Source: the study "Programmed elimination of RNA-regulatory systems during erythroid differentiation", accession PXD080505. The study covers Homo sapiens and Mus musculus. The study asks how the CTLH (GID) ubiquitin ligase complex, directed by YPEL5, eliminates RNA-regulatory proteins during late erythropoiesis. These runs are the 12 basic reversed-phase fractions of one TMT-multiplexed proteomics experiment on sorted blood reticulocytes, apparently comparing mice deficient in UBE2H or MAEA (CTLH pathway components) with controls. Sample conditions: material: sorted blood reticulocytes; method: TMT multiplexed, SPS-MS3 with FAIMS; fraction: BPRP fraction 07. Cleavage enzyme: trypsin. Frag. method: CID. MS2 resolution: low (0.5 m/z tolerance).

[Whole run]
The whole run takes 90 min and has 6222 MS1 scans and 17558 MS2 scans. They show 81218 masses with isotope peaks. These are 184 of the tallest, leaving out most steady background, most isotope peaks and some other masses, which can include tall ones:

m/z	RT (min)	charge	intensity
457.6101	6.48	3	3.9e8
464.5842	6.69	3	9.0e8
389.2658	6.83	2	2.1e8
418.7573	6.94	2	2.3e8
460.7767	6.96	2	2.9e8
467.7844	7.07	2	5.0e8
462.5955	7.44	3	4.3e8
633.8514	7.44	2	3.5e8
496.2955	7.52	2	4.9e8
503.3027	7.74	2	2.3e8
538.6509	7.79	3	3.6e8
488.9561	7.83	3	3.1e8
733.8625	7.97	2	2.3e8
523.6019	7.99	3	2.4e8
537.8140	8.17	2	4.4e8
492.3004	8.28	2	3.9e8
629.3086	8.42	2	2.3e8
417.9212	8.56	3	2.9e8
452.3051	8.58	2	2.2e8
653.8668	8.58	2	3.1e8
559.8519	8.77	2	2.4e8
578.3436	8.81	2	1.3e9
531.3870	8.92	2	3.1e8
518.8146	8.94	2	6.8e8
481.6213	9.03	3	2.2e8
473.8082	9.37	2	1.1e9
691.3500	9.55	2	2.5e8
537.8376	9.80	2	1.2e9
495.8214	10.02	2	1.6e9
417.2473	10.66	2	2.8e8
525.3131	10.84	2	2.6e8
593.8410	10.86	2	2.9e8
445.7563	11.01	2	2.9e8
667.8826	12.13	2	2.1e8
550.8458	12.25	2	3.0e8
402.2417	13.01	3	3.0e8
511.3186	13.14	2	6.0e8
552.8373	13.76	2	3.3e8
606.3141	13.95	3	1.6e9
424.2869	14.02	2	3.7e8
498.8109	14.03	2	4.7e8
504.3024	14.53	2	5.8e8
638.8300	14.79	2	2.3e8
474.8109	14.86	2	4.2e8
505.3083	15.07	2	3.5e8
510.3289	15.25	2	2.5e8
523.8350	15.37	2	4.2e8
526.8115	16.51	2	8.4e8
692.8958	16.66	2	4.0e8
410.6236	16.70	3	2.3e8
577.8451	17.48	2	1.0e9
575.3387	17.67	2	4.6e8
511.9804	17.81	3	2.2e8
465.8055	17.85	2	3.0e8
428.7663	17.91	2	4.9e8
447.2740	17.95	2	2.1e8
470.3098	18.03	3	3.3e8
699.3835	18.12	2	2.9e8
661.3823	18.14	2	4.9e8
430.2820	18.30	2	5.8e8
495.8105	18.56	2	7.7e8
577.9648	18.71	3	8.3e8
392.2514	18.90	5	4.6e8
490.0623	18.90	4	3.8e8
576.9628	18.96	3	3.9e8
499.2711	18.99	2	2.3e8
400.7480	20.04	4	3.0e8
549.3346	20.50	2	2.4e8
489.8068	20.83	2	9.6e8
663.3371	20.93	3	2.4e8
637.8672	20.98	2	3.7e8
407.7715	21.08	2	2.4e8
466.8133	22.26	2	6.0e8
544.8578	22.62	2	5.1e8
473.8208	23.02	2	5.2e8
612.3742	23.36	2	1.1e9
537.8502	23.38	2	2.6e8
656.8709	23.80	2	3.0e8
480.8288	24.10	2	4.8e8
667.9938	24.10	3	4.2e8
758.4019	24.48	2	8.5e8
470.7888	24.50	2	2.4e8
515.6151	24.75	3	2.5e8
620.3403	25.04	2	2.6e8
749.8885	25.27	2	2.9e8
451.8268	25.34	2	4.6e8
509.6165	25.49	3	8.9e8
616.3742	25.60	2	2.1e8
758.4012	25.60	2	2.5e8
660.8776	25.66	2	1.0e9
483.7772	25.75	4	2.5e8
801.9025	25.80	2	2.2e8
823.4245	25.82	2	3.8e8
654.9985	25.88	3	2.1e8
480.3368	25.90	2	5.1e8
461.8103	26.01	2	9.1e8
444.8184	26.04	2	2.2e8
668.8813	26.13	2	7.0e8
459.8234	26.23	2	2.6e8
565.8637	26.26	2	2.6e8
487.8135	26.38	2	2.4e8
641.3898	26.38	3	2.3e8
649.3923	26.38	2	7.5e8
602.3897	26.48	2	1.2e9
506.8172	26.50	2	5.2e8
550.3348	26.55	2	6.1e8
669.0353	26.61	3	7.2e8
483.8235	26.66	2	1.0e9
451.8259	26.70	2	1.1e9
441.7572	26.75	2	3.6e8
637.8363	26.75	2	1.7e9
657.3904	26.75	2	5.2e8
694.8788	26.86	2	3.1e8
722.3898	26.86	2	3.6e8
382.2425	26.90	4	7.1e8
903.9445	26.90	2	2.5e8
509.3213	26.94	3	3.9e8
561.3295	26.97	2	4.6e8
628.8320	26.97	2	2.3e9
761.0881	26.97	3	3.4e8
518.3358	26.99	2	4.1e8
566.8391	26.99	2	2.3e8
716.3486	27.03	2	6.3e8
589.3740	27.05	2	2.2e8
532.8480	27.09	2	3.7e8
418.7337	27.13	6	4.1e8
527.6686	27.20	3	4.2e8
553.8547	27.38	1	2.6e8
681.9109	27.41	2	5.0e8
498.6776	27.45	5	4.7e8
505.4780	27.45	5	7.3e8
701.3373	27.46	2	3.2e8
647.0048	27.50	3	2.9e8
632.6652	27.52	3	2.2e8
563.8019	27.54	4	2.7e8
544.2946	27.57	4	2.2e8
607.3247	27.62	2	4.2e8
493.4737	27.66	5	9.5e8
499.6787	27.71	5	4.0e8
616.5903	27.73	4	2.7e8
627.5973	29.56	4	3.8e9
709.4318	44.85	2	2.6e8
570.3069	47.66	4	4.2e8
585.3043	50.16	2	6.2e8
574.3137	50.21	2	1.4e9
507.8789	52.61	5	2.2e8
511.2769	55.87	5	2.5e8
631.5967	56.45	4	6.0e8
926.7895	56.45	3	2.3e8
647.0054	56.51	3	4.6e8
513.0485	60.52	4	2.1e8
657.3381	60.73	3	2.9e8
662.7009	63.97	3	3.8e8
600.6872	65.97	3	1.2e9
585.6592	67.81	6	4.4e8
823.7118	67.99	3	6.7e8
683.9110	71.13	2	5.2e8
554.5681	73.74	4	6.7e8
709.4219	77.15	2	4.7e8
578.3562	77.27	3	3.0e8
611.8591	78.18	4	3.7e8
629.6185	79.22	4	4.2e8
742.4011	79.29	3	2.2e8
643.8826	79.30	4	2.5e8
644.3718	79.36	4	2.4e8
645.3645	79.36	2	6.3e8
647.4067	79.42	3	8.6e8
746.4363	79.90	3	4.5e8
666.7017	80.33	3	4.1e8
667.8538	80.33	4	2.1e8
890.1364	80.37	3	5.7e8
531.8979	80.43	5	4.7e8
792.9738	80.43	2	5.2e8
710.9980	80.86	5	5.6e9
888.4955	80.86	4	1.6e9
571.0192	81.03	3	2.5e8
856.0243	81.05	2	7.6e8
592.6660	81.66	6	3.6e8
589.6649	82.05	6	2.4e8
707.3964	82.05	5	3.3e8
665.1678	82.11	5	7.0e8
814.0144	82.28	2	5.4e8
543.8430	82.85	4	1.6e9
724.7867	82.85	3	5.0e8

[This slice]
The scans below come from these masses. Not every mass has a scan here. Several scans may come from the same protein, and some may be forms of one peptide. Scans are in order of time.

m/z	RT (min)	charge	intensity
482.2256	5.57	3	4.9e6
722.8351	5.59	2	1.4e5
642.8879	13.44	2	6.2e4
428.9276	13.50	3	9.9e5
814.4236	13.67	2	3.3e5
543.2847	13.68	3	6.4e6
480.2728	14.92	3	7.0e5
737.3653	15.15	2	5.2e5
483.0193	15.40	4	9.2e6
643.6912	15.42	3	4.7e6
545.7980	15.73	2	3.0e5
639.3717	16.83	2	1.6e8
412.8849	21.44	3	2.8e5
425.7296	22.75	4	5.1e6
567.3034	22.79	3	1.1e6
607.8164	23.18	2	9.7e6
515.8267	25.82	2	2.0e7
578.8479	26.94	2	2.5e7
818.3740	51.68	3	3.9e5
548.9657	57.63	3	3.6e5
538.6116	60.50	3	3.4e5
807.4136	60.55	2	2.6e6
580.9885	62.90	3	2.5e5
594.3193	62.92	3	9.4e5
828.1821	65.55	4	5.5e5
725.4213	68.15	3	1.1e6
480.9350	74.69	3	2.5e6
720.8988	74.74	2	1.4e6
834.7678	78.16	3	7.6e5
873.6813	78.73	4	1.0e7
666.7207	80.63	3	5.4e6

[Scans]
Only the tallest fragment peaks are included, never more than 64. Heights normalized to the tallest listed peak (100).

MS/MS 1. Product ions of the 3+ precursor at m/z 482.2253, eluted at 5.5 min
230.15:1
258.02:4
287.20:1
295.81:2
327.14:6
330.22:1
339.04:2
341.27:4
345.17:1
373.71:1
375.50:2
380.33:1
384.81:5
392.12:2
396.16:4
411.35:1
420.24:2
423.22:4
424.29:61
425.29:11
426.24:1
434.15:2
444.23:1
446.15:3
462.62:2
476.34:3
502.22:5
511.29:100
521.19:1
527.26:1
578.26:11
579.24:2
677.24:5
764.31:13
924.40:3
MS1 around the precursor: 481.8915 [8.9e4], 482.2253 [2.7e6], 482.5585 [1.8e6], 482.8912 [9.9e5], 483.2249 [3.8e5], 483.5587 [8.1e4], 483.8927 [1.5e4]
Possible peptides:
  [TMT6plex]-GHPC[Carbamidomethyl]SVGEC[Carbamidomethyl]GR (99%)
Interpreted peaks: {"392.12": "y3", "578.26": "y5", "677.24": "y6", "764.31": "y7", "511.29": "y9++", "287.20": "b1", "424.29": "b2", "341.27": "b4++", "384.81": "b5++", "502.22": "y9-H2O++", "396.16": "a2", "476.34": "precursor-H2O+++", "425.29": "b2 isotope", "579.24": "y5 isotope"}

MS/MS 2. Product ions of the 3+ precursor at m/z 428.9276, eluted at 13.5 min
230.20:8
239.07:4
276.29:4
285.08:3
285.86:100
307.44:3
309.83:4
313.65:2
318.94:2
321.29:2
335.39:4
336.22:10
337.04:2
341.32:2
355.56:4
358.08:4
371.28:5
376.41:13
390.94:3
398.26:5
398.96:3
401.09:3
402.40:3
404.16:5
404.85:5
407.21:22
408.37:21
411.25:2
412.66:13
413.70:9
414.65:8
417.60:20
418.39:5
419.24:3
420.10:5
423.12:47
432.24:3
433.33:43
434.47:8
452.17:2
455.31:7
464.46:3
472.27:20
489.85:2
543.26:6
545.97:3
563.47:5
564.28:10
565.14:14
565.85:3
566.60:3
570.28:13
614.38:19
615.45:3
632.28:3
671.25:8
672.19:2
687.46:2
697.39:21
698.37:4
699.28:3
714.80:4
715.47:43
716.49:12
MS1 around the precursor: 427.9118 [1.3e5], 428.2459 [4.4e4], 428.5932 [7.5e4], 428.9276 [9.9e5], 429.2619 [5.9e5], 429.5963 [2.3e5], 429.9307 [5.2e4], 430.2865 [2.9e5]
Possible peptides:
  [TMT6plex]-LEAATHGK[TMT6plex] (99%)
Interpreted peaks: {"376.41": "y1", "433.33": "y2", "570.28": "y3", "285.86": "y3++", "671.25": "y4", "336.22": "y4++", "407.21": "y6++", "472.27": "b2", "543.26": "b3", "614.38": "b4", "715.47": "b5", "697.39": "b5-H2O", "423.12": "precursor-H2O+++", "434.47": "y2 isotope", "615.45": "b4 isotope", "672.19": "y4 isotope", "698.37": "b5-H2O isotope", "716.49": "b5 isotope"}

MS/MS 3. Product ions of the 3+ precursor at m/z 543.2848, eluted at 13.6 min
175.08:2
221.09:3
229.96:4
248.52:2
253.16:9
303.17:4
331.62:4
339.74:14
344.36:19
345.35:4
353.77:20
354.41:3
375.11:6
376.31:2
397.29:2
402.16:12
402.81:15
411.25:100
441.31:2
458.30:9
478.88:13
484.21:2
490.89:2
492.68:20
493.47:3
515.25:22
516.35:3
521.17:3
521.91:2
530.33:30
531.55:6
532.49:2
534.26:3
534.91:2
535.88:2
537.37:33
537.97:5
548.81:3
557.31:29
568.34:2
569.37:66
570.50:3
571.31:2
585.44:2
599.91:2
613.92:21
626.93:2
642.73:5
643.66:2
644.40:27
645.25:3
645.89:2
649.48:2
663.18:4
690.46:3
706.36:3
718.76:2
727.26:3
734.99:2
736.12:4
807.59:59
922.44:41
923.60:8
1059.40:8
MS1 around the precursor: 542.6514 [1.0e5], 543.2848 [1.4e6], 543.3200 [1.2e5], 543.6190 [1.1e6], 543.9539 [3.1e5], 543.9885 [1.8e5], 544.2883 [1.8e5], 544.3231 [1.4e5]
Possible peptides:
  [TMT6plex]-NPQHDYELVQR (99%)
Interpreted peaks: {"175.08": "y1", "303.17": "y2", "402.16": "y3", "515.25": "y4", "644.40": "y5", "807.59": "y6", "922.44": "y7", "1059.40": "y8", "530.33": "y8++", "642.73": "y10++", "344.36": "b1", "569.37": "b3", "706.36": "b4", "353.77": "b4++", "411.25": "b5++", "492.68": "b6++", "557.31": "b7++", "613.92": "b8++", "537.37": "precursor-H2O+++", "516.35": "y4 isotope", "570.50": "b3 isotope", "645.25": "y5 isotope", "923.60": "y7 isotope"}

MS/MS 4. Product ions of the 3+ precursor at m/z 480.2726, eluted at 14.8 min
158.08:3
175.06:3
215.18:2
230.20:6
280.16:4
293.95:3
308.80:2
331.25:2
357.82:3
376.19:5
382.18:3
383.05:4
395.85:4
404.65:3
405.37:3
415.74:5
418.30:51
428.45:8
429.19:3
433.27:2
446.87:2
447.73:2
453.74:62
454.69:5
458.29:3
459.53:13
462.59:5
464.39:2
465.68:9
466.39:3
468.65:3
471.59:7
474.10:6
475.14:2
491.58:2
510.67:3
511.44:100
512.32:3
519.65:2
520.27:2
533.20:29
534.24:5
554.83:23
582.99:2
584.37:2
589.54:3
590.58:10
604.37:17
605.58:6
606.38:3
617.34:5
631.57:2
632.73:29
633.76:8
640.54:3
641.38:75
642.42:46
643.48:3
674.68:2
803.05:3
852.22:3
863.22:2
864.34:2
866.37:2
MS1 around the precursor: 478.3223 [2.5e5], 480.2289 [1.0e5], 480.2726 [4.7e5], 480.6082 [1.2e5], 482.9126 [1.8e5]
Possible peptides:
  [TMT6plex]-K[TMT6plex]GFDDSVGR (99%)
Interpreted peaks: {"175.06": "y1", "418.30": "y4", "533.20": "y5", "453.74": "b4++", "511.44": "b5++", "554.83": "b6++", "604.37": "b7++", "632.73": "b8++", "534.24": "y5 isotope"}

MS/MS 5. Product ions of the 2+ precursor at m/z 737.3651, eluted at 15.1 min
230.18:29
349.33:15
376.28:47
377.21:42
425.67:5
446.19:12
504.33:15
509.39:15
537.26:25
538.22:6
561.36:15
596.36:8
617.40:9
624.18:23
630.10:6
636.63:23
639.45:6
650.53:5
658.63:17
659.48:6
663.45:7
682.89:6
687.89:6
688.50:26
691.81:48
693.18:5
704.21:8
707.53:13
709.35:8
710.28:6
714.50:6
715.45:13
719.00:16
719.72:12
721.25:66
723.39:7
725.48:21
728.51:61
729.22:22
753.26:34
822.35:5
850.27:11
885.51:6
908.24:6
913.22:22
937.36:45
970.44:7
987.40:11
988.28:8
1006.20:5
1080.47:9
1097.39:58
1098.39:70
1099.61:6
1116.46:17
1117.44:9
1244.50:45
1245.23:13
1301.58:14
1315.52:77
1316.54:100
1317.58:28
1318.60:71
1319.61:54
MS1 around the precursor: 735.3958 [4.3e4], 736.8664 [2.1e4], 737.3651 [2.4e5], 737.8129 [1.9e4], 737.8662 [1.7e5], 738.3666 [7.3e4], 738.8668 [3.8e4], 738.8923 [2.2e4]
Possible peptides:
  [TMT6plex]-FC[Carbamidomethyl]SEC[Carbamidomethyl]GQK[TMT6plex] (99%)
Interpreted peaks: {"376.28": "y1", "504.33": "y2", "561.36": "y3", "721.25": "y4", "850.27": "y5", "425.67": "y5++", "937.36": "y6", "1097.39": "y7", "537.26": "b2", "624.18": "b3", "753.26": "b4", "913.22": "b5", "970.44": "b6", "1098.39": "b7", "704.21": "y4-NH3", "596.36": "a3", "1080.47": "y7-NH3 or b7-H2O", "728.51": "precursor-H2O++", "729.22": "precursor-NH3++", "538.22": "b2 isotope"}

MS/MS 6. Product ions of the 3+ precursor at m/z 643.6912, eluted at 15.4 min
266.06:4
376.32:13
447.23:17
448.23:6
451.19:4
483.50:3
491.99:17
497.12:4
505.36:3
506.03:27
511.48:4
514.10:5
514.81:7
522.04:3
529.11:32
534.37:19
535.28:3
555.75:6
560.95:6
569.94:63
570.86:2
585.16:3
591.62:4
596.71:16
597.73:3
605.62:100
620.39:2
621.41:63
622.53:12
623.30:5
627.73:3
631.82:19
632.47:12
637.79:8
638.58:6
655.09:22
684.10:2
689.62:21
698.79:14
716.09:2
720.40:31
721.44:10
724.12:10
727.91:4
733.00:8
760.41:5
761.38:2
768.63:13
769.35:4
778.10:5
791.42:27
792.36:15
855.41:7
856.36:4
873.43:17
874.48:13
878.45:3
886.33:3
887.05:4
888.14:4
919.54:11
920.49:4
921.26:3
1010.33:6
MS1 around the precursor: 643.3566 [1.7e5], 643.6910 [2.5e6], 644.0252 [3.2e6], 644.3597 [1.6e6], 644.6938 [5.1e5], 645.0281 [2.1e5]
Possible peptides:
  [TMT6plex]-EYHTLHQAVSSAK[TMT6plex] (99%)
Interpreted peaks: {"376.32": "y1", "447.23": "y2", "534.37": "y3", "621.41": "y4", "720.40": "y5", "791.42": "y6", "919.54": "y7", "529.11": "y8++", "760.41": "b4", "873.43": "b5", "506.03": "b6++", "569.94": "b7++", "605.62": "b8++", "655.09": "b9++", "698.79": "b10++", "855.41": "b5-H2O", "733.00": "b11-H2O++", "637.79": "precursor-H2O+++", "448.23": "y2 isotope", "535.28": "y3 isotope", "622.53": "y4 isotope", "721.44": "y5 isotope", "761.38": "b4 isotope", "792.36": "y6 isotope", "856.36": "b5-H2O isotope", "920.49": "y7 isotope"}

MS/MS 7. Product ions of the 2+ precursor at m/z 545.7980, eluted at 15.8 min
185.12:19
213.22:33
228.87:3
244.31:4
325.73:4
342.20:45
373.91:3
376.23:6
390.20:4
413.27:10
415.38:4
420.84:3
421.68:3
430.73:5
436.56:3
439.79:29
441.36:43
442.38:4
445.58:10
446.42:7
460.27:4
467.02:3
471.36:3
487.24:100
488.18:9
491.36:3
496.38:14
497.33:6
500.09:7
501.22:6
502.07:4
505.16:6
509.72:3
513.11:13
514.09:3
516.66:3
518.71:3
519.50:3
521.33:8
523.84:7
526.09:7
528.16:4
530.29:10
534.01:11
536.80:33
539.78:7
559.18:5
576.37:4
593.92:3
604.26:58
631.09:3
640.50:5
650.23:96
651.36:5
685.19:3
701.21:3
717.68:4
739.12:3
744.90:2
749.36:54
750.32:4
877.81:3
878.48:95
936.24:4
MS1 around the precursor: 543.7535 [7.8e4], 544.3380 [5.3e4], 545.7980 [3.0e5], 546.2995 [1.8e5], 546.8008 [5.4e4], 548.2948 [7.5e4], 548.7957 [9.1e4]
Possible peptides:
  VLEVYPQSR (99%)
Interpreted peaks: {"390.20": "y3", "487.24": "y4", "650.23": "y5", "749.36": "y6", "878.48": "y7", "439.79": "y7++", "496.38": "y8++", "213.22": "b2", "342.20": "b3", "441.36": "b4", "604.26": "b5", "185.12": "a2", "413.27": "a4", "536.80": "precursor-H2O++", "442.38": "b4 isotope", "488.18": "y4 isotope", "651.36": "y5 isotope", "750.32": "y6 isotope"}

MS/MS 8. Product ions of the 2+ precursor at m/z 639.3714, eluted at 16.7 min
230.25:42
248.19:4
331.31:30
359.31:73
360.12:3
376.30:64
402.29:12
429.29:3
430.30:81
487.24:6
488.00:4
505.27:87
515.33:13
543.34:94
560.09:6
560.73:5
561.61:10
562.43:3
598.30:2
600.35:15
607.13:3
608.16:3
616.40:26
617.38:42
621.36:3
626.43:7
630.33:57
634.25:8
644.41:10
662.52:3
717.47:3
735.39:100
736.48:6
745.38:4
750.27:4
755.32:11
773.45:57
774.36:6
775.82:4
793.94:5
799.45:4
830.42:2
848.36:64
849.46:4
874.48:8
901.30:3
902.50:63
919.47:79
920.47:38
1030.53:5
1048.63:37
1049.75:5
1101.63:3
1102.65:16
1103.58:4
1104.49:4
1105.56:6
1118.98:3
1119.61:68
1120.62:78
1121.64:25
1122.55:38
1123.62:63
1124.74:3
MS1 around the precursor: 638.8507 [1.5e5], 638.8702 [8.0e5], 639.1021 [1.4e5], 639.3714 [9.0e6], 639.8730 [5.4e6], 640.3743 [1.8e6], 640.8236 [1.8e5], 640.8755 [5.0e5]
Possible peptides:
  [TMT6plex]-EALTEEK[TMT6plex] (98%)
Interpreted peaks: {"376.30": "y1", "505.27": "y2", "634.25": "y3", "735.39": "y4", "848.36": "y5", "919.47": "y6", "359.31": "b1", "430.30": "b2", "543.34": "b3", "644.41": "b4", "773.45": "b5", "902.50": "b6", "487.24": "y2-H2O", "617.38": "y3-NH3", "717.47": "y4-H2O", "830.42": "y5-H2O", "626.43": "b4-H2O", "755.32": "b5-H2O", "331.31": "a1", "402.29": "a2", "515.33": "a3", "874.48": "a6", "616.40": "y3-H2O or a4", "630.33": "precursor-H2O++", "360.12": "b1 isotope", "736.48": "y4 isotope", "774.36": "b5 isotope", "849.46": "y5 isotope", "920.47": "y6 isotope"}

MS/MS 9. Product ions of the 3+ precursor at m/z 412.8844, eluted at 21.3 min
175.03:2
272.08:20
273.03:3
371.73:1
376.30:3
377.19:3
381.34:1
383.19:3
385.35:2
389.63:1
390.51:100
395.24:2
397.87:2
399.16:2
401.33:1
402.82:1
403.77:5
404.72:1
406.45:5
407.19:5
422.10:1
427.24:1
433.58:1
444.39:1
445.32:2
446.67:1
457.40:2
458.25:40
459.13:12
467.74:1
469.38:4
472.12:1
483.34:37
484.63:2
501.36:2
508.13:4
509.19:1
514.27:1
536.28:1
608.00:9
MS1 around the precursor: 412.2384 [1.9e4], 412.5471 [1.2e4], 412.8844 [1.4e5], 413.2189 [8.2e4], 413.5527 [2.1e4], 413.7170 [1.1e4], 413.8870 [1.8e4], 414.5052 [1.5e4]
Possible peptides:
  [TMT6plex]-APM[Oxidation]FSWPR (95%)
Interpreted peaks: {"272.08": "y2", "458.25": "y3", "390.51": "b5++", "483.34": "b6++", "459.13": "y3 isotope"}

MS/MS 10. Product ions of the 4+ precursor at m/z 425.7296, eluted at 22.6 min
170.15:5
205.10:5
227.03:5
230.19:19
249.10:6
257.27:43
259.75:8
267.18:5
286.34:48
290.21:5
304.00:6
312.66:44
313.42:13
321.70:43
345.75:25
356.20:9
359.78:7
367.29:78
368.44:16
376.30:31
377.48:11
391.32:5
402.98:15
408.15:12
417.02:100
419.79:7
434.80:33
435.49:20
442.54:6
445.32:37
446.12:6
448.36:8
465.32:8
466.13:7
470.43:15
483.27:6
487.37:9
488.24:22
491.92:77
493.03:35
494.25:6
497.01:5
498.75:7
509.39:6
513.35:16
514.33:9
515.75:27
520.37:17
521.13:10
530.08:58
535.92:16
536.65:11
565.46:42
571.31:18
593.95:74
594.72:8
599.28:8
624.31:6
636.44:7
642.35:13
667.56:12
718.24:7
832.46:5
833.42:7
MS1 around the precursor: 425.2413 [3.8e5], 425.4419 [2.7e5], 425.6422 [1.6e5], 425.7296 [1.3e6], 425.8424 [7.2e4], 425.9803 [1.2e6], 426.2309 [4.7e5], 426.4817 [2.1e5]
Possible peptides:
  [TMT6plex]-HFGFNPEEHK[TMT6plex] (99%)
Interpreted peaks: {"376.30": "y1", "513.35": "y2", "257.27": "y2++", "642.35": "y3", "321.70": "y3++", "434.80": "y5++", "491.92": "y6++", "565.46": "y7++", "593.95": "y8++", "667.56": "y9++", "445.32": "y9+++", "367.29": "b1", "571.31": "b3", "286.34": "b3++", "718.24": "b4", "359.78": "b4++", "832.46": "b5", "417.02": "b5++", "465.32": "b6++", "530.08": "b7++", "624.31": "y3-H2O", "368.44": "b1 isotope", "377.48": "y1 isotope"}

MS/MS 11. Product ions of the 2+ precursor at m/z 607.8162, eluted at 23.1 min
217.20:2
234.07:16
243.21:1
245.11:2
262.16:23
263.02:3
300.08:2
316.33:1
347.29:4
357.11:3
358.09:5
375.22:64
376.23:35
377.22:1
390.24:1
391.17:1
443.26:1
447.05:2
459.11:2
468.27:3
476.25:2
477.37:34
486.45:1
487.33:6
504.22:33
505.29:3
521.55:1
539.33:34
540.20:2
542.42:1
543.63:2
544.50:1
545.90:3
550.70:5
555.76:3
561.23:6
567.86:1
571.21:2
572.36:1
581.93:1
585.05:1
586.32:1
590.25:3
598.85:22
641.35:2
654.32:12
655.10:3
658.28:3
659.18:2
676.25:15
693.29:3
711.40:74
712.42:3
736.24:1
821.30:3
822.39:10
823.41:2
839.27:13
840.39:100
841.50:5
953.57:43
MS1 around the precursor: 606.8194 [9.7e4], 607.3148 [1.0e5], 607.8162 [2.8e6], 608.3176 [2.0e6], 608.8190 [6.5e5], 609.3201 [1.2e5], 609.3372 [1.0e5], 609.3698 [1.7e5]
Possible peptides:
  [TMT6plex]-C[Carbamidomethyl]GGGDYK[TMT6plex] (90%)
Interpreted peaks: {"539.33": "y2", "654.32": "y3", "711.40": "y4", "504.22": "b3", "561.23": "b4", "676.25": "b5", "839.27": "b6", "693.29": "y4-H2O", "658.28": "b5-H2O", "821.30": "b6-H2O", "598.85": "precursor-H2O++", "505.29": "b3 isotope", "540.20": "y2 isotope", "712.42": "y4 isotope"}

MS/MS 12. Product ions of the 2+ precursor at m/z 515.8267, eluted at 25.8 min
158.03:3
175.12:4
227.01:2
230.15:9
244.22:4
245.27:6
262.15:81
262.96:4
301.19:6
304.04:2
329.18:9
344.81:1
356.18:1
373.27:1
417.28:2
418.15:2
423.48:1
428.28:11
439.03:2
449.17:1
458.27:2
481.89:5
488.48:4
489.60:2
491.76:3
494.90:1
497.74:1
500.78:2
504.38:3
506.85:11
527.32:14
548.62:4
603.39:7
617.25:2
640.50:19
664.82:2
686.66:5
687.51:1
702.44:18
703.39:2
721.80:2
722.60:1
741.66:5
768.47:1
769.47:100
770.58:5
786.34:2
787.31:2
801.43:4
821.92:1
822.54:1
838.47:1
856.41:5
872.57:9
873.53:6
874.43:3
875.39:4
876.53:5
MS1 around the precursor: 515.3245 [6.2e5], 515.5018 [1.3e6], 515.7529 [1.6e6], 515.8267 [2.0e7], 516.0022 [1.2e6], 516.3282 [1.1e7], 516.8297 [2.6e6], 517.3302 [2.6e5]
Possible peptides:
  [TMT6plex]-VVVLESR (98%)
Interpreted peaks: {"175.12": "y1", "262.15": "y2", "504.38": "y4", "603.39": "y5", "702.44": "y6", "329.18": "b1", "428.28": "b2", "527.32": "b3", "640.50": "b4", "769.47": "b5", "856.41": "b6", "158.03": "y1-NH3", "301.19": "a1", "506.85": "precursor-H2O++", "703.39": "y6 isotope", "770.58": "b5 isotope"}

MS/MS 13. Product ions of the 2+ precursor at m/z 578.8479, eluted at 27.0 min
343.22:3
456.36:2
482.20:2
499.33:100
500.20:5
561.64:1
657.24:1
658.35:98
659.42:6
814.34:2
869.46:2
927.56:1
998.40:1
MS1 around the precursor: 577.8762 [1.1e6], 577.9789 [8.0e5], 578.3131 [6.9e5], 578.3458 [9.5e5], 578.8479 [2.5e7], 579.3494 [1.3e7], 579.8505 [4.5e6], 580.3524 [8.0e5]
Possible peptides:
  [TMT6plex]-ILSDPNIR (98%)
Interpreted peaks: {"499.33": "y4", "814.34": "y7", "343.22": "b1", "456.36": "b2", "658.35": "b4", "869.46": "b6", "482.20": "y4-NH3", "500.20": "y4 isotope", "659.42": "b4 isotope"}

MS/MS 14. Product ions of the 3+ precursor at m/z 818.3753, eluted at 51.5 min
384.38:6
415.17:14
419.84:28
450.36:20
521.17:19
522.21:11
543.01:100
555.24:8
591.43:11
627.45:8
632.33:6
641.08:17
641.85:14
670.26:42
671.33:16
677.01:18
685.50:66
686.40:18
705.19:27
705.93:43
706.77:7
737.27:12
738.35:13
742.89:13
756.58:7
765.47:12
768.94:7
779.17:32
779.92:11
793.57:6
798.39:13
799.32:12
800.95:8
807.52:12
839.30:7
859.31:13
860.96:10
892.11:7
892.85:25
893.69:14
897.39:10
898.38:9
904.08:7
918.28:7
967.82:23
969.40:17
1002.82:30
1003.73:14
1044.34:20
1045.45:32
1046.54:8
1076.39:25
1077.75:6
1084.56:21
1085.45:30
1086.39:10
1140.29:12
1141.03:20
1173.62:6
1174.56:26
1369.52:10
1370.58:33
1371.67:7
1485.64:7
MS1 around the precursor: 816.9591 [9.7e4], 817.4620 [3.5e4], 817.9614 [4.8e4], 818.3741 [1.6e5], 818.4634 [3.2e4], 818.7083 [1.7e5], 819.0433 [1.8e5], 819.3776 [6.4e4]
Possible peptides:
  [TMT6plex]-SHTDPAMDPVEFC[Carbamidomethyl]SEAFQR (99%)
Interpreted peaks: {"450.36": "y3", "521.17": "y4", "737.27": "y6", "897.39": "y7", "1044.34": "y8", "1173.62": "y9", "1369.52": "y11", "685.50": "y11++", "742.89": "y12++", "892.85": "y15++", "555.24": "b3", "670.26": "b4", "384.38": "b5++", "419.84": "b6++", "969.40": "b7", "1084.56": "b8", "543.01": "b8++", "591.43": "b9++", "641.08": "b10++", "705.19": "b11++", "779.17": "b12++", "859.31": "b13++", "1002.82": "b16++", "1076.39": "b17++", "1140.29": "b18++", "671.33": "b4 isotope"}

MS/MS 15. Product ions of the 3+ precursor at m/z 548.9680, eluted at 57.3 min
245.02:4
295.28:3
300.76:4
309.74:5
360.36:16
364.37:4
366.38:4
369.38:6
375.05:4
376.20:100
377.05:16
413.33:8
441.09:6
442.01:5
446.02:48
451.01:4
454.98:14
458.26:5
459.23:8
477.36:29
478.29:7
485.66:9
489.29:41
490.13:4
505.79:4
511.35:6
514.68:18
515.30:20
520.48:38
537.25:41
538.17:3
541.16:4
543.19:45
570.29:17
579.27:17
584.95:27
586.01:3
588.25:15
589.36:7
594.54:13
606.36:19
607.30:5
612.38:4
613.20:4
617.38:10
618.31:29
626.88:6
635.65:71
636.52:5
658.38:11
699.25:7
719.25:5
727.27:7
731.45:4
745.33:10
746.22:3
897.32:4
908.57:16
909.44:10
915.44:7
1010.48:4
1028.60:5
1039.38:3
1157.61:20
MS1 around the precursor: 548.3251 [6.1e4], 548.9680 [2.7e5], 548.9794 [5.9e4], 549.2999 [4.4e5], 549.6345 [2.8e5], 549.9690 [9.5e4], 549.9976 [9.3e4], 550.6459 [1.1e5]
Possible peptides:
  [TMT6plex]-DTLVSYMETK[TMT6plex] (99%)
Interpreted peaks: {"376.20": "y1", "477.36": "y2", "606.36": "y3", "369.38": "y4++", "451.01": "y5++", "658.38": "b4", "745.33": "b5", "908.57": "b6", "454.98": "b6++", "1039.38": "b7", "520.48": "b7++", "584.95": "b8++", "635.65": "b9++", "459.23": "y2-H2O", "588.25": "y3-H2O", "446.02": "b6-H2O++ or b2", "543.19": "precursor-H2O+++", "377.05": "y1 isotope", "478.29": "y2 isotope", "607.30": "y3 isotope", "746.22": "b5 isotope", "909.44": "b6 isotope"}

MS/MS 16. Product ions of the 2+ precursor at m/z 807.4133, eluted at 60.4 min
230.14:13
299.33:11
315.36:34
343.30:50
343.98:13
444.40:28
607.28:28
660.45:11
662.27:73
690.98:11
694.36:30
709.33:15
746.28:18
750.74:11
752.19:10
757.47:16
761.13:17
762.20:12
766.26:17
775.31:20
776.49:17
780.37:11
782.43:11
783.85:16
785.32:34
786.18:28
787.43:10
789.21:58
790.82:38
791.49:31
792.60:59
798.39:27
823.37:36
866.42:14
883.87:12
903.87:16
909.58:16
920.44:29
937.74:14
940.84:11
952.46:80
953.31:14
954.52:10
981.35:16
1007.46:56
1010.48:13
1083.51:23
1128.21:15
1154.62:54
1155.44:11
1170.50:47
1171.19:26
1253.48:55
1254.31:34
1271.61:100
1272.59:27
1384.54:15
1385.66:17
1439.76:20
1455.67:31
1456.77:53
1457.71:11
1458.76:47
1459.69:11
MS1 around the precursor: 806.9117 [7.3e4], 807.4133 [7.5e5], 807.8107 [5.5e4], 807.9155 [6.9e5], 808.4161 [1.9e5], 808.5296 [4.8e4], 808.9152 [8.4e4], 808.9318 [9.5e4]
Possible peptides:
  [TMT6plex]-LTYSEEMAVWR (99%)
Interpreted peaks: {"662.27": "y5", "791.49": "y6", "920.44": "y7", "1007.46": "y8", "1170.50": "y9", "1271.61": "y10", "343.30": "b1", "444.40": "b2", "607.28": "b3", "694.36": "b4", "823.37": "b5", "952.46": "b6", "1083.51": "b7", "1154.62": "b8", "1253.48": "b9", "1439.76": "b10", "315.36": "a1", "798.39": "precursor-H2O++", "953.31": "b6 isotope", "1155.44": "b8 isotope", "1254.31": "b9 isotope", "1272.59": "y10 isotope"}

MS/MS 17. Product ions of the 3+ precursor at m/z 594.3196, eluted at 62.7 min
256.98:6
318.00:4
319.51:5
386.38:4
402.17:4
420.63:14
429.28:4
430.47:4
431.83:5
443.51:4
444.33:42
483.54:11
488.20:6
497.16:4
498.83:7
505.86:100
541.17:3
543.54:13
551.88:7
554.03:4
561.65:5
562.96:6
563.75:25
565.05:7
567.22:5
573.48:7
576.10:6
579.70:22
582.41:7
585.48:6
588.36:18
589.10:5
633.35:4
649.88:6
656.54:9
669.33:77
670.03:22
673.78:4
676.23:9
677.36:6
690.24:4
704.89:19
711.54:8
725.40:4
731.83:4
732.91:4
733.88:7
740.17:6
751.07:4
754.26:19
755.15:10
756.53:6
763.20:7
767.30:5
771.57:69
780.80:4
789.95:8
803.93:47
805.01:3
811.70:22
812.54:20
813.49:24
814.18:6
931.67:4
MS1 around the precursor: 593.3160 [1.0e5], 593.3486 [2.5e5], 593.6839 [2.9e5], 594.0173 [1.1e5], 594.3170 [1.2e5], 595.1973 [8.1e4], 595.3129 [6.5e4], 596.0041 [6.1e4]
Possible peptides:
  [TMT6plex]-SILLDC[Carbamidomethyl]ATPDAVVR with a sodium ion in place of a proton (+21.982 Da) (unlocalised) (90%)
Interpreted peaks: {"444.33": "y4", "505.86": "y9++", "563.75": "y10++", "676.23": "y12++", "732.91": "y13++", "430.47": "b2", "543.54": "b3", "656.54": "b4", "771.57": "b5", "931.67": "b6", "669.33": "b10++", "704.89": "b11++", "754.26": "b12++", "803.93": "b13++", "588.36": "precursor-H2O+++"}

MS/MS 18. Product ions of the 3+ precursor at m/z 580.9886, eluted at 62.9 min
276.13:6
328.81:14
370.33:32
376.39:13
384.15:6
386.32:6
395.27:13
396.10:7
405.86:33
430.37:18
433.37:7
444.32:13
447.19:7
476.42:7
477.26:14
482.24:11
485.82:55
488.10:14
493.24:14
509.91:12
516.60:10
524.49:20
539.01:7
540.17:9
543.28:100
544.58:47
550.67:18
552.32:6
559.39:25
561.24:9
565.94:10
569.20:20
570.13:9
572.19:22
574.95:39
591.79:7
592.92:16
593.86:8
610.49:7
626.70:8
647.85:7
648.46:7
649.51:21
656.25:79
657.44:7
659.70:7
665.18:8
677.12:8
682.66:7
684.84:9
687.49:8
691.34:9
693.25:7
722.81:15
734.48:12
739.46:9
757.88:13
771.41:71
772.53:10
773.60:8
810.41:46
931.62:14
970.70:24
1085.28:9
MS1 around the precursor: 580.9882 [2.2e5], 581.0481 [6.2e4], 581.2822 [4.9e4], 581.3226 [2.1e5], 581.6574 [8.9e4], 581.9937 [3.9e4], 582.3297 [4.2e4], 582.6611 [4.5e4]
Relative to scan 17, this peptide measures about 39.99 Da lighter. Recurring here: that scan's b2, b5, b6 and y4. Shifted by that mass, divided by the ion's charge: scan 17's b10++ to 649.51, b11++ to 684.84, b12++ to 734.48, y9++ to 485.82.
Possible peptides:
  [TMT6plex]-SILLDC[Carbamidomethyl]AT[Dehydrated]PDAVVR (85%)
Interpreted peaks: {"444.32": "y4", "559.39": "y5", "739.46": "y7", "370.33": "y7++", "810.41": "y8", "405.86": "y8++", "485.82": "y9++", "430.37": "b2", "771.41": "b5", "931.62": "b6", "591.79": "b9++", "649.51": "b10++", "684.84": "b11++", "734.48": "b12++", "328.81": "y6++ or b4++", "656.25": "y6 or y12++", "574.95": "precursor-H2O+++", "772.53": "b5 isotope"}

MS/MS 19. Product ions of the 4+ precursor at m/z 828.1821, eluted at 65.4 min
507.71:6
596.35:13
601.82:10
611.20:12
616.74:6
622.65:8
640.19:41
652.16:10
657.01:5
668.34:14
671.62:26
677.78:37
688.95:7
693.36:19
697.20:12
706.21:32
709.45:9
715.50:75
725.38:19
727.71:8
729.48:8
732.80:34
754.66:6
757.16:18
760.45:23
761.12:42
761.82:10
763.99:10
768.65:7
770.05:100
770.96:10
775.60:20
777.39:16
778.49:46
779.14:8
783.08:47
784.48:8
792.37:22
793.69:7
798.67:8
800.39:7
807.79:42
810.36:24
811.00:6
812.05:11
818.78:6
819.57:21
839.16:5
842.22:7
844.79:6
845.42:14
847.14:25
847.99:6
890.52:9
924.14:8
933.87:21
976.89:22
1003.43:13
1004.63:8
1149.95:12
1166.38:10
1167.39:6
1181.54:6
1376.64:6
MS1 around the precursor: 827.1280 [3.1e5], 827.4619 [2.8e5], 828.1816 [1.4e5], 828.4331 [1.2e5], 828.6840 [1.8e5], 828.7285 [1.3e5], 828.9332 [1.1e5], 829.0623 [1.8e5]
Possible peptides:
  [TMT6plex]-VVVLESRPTENPAAHSNLYILAGHENSY (99%)
Interpreted peaks: {"706.21": "y6", "777.39": "y7", "890.52": "y8", "1003.43": "y9", "1166.38": "y10", "844.79": "y15++", "1149.95": "y21++", "818.78": "y22+++", "727.71": "b11++", "847.14": "b14++", "677.78": "b17+++", "715.50": "b18+++", "770.05": "b19+++", "807.79": "b20+++", "1376.64": "y12-NH3", "800.39": "y14-H2O++", "976.89": "y18-H2O++ or b25+++", "1167.39": "y10 isotope"}

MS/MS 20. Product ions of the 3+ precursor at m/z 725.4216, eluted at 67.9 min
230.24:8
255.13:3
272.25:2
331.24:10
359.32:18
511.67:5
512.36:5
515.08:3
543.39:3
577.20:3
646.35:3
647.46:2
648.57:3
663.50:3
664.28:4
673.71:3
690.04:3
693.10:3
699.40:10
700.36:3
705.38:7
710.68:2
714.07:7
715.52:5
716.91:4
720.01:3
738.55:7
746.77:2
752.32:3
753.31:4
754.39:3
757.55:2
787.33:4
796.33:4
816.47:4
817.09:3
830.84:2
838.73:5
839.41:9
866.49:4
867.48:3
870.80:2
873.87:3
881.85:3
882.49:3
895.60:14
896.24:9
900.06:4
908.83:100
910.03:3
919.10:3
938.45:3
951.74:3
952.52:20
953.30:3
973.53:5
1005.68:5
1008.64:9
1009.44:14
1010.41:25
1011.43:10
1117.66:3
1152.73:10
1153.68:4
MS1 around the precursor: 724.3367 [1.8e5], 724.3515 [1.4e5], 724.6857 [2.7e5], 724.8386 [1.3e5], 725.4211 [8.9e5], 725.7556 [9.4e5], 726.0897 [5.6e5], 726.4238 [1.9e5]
Possible peptides:
  [TMT6plex]-EPSPILRPNLEGSGLLPR (99%)
Interpreted peaks: {"272.25": "y2", "699.40": "y7", "1152.73": "y11", "908.83": "y17++", "359.32": "b1", "543.39": "b3", "866.49": "b6", "738.55": "b11++", "839.41": "b14++", "895.60": "b15++", "952.52": "b16++", "1005.68": "b7-NH3", "331.24": "a1", "700.36": "y7 isotope", "1153.68": "y11 isotope"}

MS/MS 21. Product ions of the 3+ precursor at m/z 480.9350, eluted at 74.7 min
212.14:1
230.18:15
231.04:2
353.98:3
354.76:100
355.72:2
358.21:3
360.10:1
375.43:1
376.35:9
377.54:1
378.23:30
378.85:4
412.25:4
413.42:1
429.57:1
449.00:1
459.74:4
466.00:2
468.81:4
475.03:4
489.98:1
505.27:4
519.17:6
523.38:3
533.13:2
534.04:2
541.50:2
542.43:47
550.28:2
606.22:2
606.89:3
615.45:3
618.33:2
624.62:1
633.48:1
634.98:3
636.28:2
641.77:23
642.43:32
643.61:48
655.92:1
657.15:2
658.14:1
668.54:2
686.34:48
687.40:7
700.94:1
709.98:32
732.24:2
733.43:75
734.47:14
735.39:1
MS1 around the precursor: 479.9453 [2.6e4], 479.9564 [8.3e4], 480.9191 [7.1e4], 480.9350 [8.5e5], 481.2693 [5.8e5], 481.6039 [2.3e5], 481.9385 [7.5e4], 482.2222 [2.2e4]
Possible peptides:
  [TMT6plex]-QFLDYFK[TMT6plex], carrying a sodium ion in place of a proton (+21.982 Da) at an undetermined site (90%)
Interpreted peaks: {"376.35": "y1", "523.38": "y2", "686.34": "y3", "412.25": "y4++", "468.81": "y5++", "542.43": "y6++", "618.33": "b3", "378.23": "b4++", "377.54": "y1 isotope", "687.40": "y3 isotope"}

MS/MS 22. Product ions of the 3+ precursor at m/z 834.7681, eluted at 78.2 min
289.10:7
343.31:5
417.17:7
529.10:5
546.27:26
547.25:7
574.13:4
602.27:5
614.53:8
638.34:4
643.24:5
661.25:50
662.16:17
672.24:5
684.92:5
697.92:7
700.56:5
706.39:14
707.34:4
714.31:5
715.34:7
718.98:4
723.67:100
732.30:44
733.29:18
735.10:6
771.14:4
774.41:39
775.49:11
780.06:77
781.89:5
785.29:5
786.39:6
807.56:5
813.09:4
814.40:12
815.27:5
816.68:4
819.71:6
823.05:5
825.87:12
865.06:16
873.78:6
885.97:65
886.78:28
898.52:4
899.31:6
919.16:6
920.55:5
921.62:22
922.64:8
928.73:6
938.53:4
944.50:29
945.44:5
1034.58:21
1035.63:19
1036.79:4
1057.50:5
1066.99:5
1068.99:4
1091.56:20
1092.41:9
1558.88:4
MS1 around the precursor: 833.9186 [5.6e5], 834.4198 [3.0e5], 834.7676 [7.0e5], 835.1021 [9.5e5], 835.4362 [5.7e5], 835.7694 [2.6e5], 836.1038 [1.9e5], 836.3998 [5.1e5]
Possible peptides:
  [TMT6plex]-ITGLC[Carbamidomethyl]PYGPQEILVADEQNR (99%)
Interpreted peaks: {"289.10": "y2", "417.17": "y3", "546.27": "y4", "661.25": "y5", "732.30": "y6", "944.50": "y8", "1057.50": "y9", "706.39": "y12++", "735.10": "y13++", "816.68": "y14++", "865.06": "y15++", "343.31": "b1", "614.53": "b4", "774.41": "b5", "1034.58": "b7", "1091.56": "b8", "723.67": "b11++", "1558.88": "b12", "780.06": "b12++", "885.97": "b14++", "921.62": "b15++", "643.24": "y5-H2O", "715.34": "y6-NH3", "814.40": "y7-NH3", "547.25": "y4 isotope", "662.16": "y5 isotope", "733.29": "y6 isotope", "775.49": "b5 isotope", "815.27": "y7-NH3 isotope", "945.44": "y8 isotope", "1092.41": "b8 isotope"}

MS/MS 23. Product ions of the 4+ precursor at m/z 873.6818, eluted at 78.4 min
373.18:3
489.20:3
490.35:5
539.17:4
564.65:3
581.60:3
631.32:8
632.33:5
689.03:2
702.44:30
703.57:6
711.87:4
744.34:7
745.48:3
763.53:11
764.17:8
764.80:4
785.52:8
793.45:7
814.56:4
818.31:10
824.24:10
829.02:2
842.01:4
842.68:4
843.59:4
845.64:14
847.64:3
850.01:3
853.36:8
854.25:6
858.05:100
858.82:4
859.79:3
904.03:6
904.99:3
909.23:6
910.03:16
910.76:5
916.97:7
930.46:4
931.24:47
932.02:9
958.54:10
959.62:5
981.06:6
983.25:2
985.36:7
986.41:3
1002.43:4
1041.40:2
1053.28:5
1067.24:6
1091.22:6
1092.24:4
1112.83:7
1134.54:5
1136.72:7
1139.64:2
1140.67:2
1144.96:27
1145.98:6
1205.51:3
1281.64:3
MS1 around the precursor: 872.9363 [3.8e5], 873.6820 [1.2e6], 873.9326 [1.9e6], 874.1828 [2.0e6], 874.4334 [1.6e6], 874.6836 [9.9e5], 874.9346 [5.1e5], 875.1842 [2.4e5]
Possible peptides: no confident match

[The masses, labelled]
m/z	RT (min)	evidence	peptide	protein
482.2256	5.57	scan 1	[TMT6plex]-GHPC[Carbamidomethyl]SVGEC[Carbamidomethyl]GR	Rnf213
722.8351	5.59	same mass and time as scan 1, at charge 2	[TMT6plex]-GHPC[Carbamidomethyl]SVGEC[Carbamidomethyl]GR	Rnf213
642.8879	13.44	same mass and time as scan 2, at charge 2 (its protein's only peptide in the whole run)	[TMT6plex]-LEAATHGK[TMT6plex]	Cep44 (rests on one peptide)
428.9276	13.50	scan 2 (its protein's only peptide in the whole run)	[TMT6plex]-LEAATHGK[TMT6plex]	Cep44 (rests on one peptide)
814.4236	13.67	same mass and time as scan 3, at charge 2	[TMT6plex]-NPQHDYELVQR	Map4k5
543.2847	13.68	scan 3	[TMT6plex]-NPQHDYELVQR	Map4k5
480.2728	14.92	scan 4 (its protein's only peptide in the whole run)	[TMT6plex]-K[TMT6plex]GFDDSVGR	Smg8 (rests on one peptide)
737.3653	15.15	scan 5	[TMT6plex]-FC[Carbamidomethyl]SEC[Carbamidomethyl]GQK[TMT6plex]	Rnf213
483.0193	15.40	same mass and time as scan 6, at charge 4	[TMT6plex]-EYHTLHQAVSSAK[TMT6plex]	Rnf213
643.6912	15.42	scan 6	[TMT6plex]-EYHTLHQAVSSAK[TMT6plex]	Rnf213
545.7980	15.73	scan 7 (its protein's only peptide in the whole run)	VLEVYPQSR	Protein IL-40 (Q9CX63) (rests on one peptide)
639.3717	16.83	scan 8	[TMT6plex]-EALTEEK[TMT6plex]	Uba1 (or a close relative)
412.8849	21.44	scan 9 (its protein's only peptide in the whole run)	[TMT6plex]-APM[Oxidation]FSWPR	Cps1 (rests on one peptide)
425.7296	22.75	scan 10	[TMT6plex]-HFGFNPEEHK[TMT6plex]	Rnf213
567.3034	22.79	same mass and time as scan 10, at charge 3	[TMT6plex]-HFGFNPEEHK[TMT6plex]	Rnf213
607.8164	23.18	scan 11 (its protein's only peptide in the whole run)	[TMT6plex]-C[Carbamidomethyl]GGGDYK[TMT6plex]	Ifit1 (or a close relative) (rests on one peptide)
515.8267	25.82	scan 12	[TMT6plex]-VVVLESR	Map4k5 (or a close relative)
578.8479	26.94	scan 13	[TMT6plex]-ILSDPNIR	Rnf213
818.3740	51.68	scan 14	[TMT6plex]-SHTDPAMDPVEFC[Carbamidomethyl]SEAFQR	Rnf213
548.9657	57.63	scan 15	[TMT6plex]-DTLVSYMETK[TMT6plex]	Rnf213
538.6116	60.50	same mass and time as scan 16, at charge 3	[TMT6plex]-LTYSEEMAVWR	Rnf213
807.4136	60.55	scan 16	[TMT6plex]-LTYSEEMAVWR	Rnf213
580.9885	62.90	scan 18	[TMT6plex]-SILLDC[Carbamidomethyl]AT[Dehydrated]PDAVVR	Rnf213
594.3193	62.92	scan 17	[TMT6plex]-SILLDC[Carbamidomethyl]ATPDAVVR with a sodium ion in place of a proton (+21.982 Da); the site is not settled	Rnf213
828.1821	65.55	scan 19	[TMT6plex]-VVVLESRPTENPAAHSNLYILAGHENSY	Map4k5
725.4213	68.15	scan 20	[TMT6plex]-EPSPILRPNLEGSGLLPR	Trim56
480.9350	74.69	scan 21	[TMT6plex]-QFLDYFK[TMT6plex] with a sodium ion in place of a proton (+21.982 Da) (unlocalised)	Uba1 (or a close relative)
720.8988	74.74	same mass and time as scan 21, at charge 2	[TMT6plex]-QFLDYFK[TMT6plex] and a sodium ion in place of a proton (+21.982 Da), position not fixed by the fragments	Uba1 (or a close relative)
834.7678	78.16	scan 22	[TMT6plex]-ITGLC[Carbamidomethyl]PYGPQEILVADEQNR	Trim56
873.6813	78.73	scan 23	not assigned	-
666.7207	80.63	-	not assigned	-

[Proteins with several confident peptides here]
- Scans 1, 5, 6, 10, 13, 14, 15, 16, 17 and 18: 9 peptides of E3 ubiquitin-protein ligase RNF213 (Rnf213, E9Q555). These scans cover residues 17-24, 359-368, 903-913, 1308-1320, 2109-2127, 3215-3228, 4355-4362, 4454-4464 and 5101-5110 of its 5148 residues.
- Scans 3, 12 and 19: 3 peptides of Mitogen-activated protein kinase kinase kinase kinase 5 (Map4k5, Q8BPM2). These scans cover residues 15-25 and 820-847 of its 847 residues. 1 of the peptides could also come from a close relative.
- Scans 8 and 21: 2 peptides of Ubiquitin-like modifier-activating enzyme 1 (Uba1, Q02053). These scans cover residues 437-443 and 974-980 of its 1058 residues. Each could also come from a close relative.
- Scans 20 and 22: 2 peptides of E3 ubiquitin-protein ligase TRIM56 (Trim56, Q80VI1). These scans cover residues 452-469 and 489-508 of its 734 residues.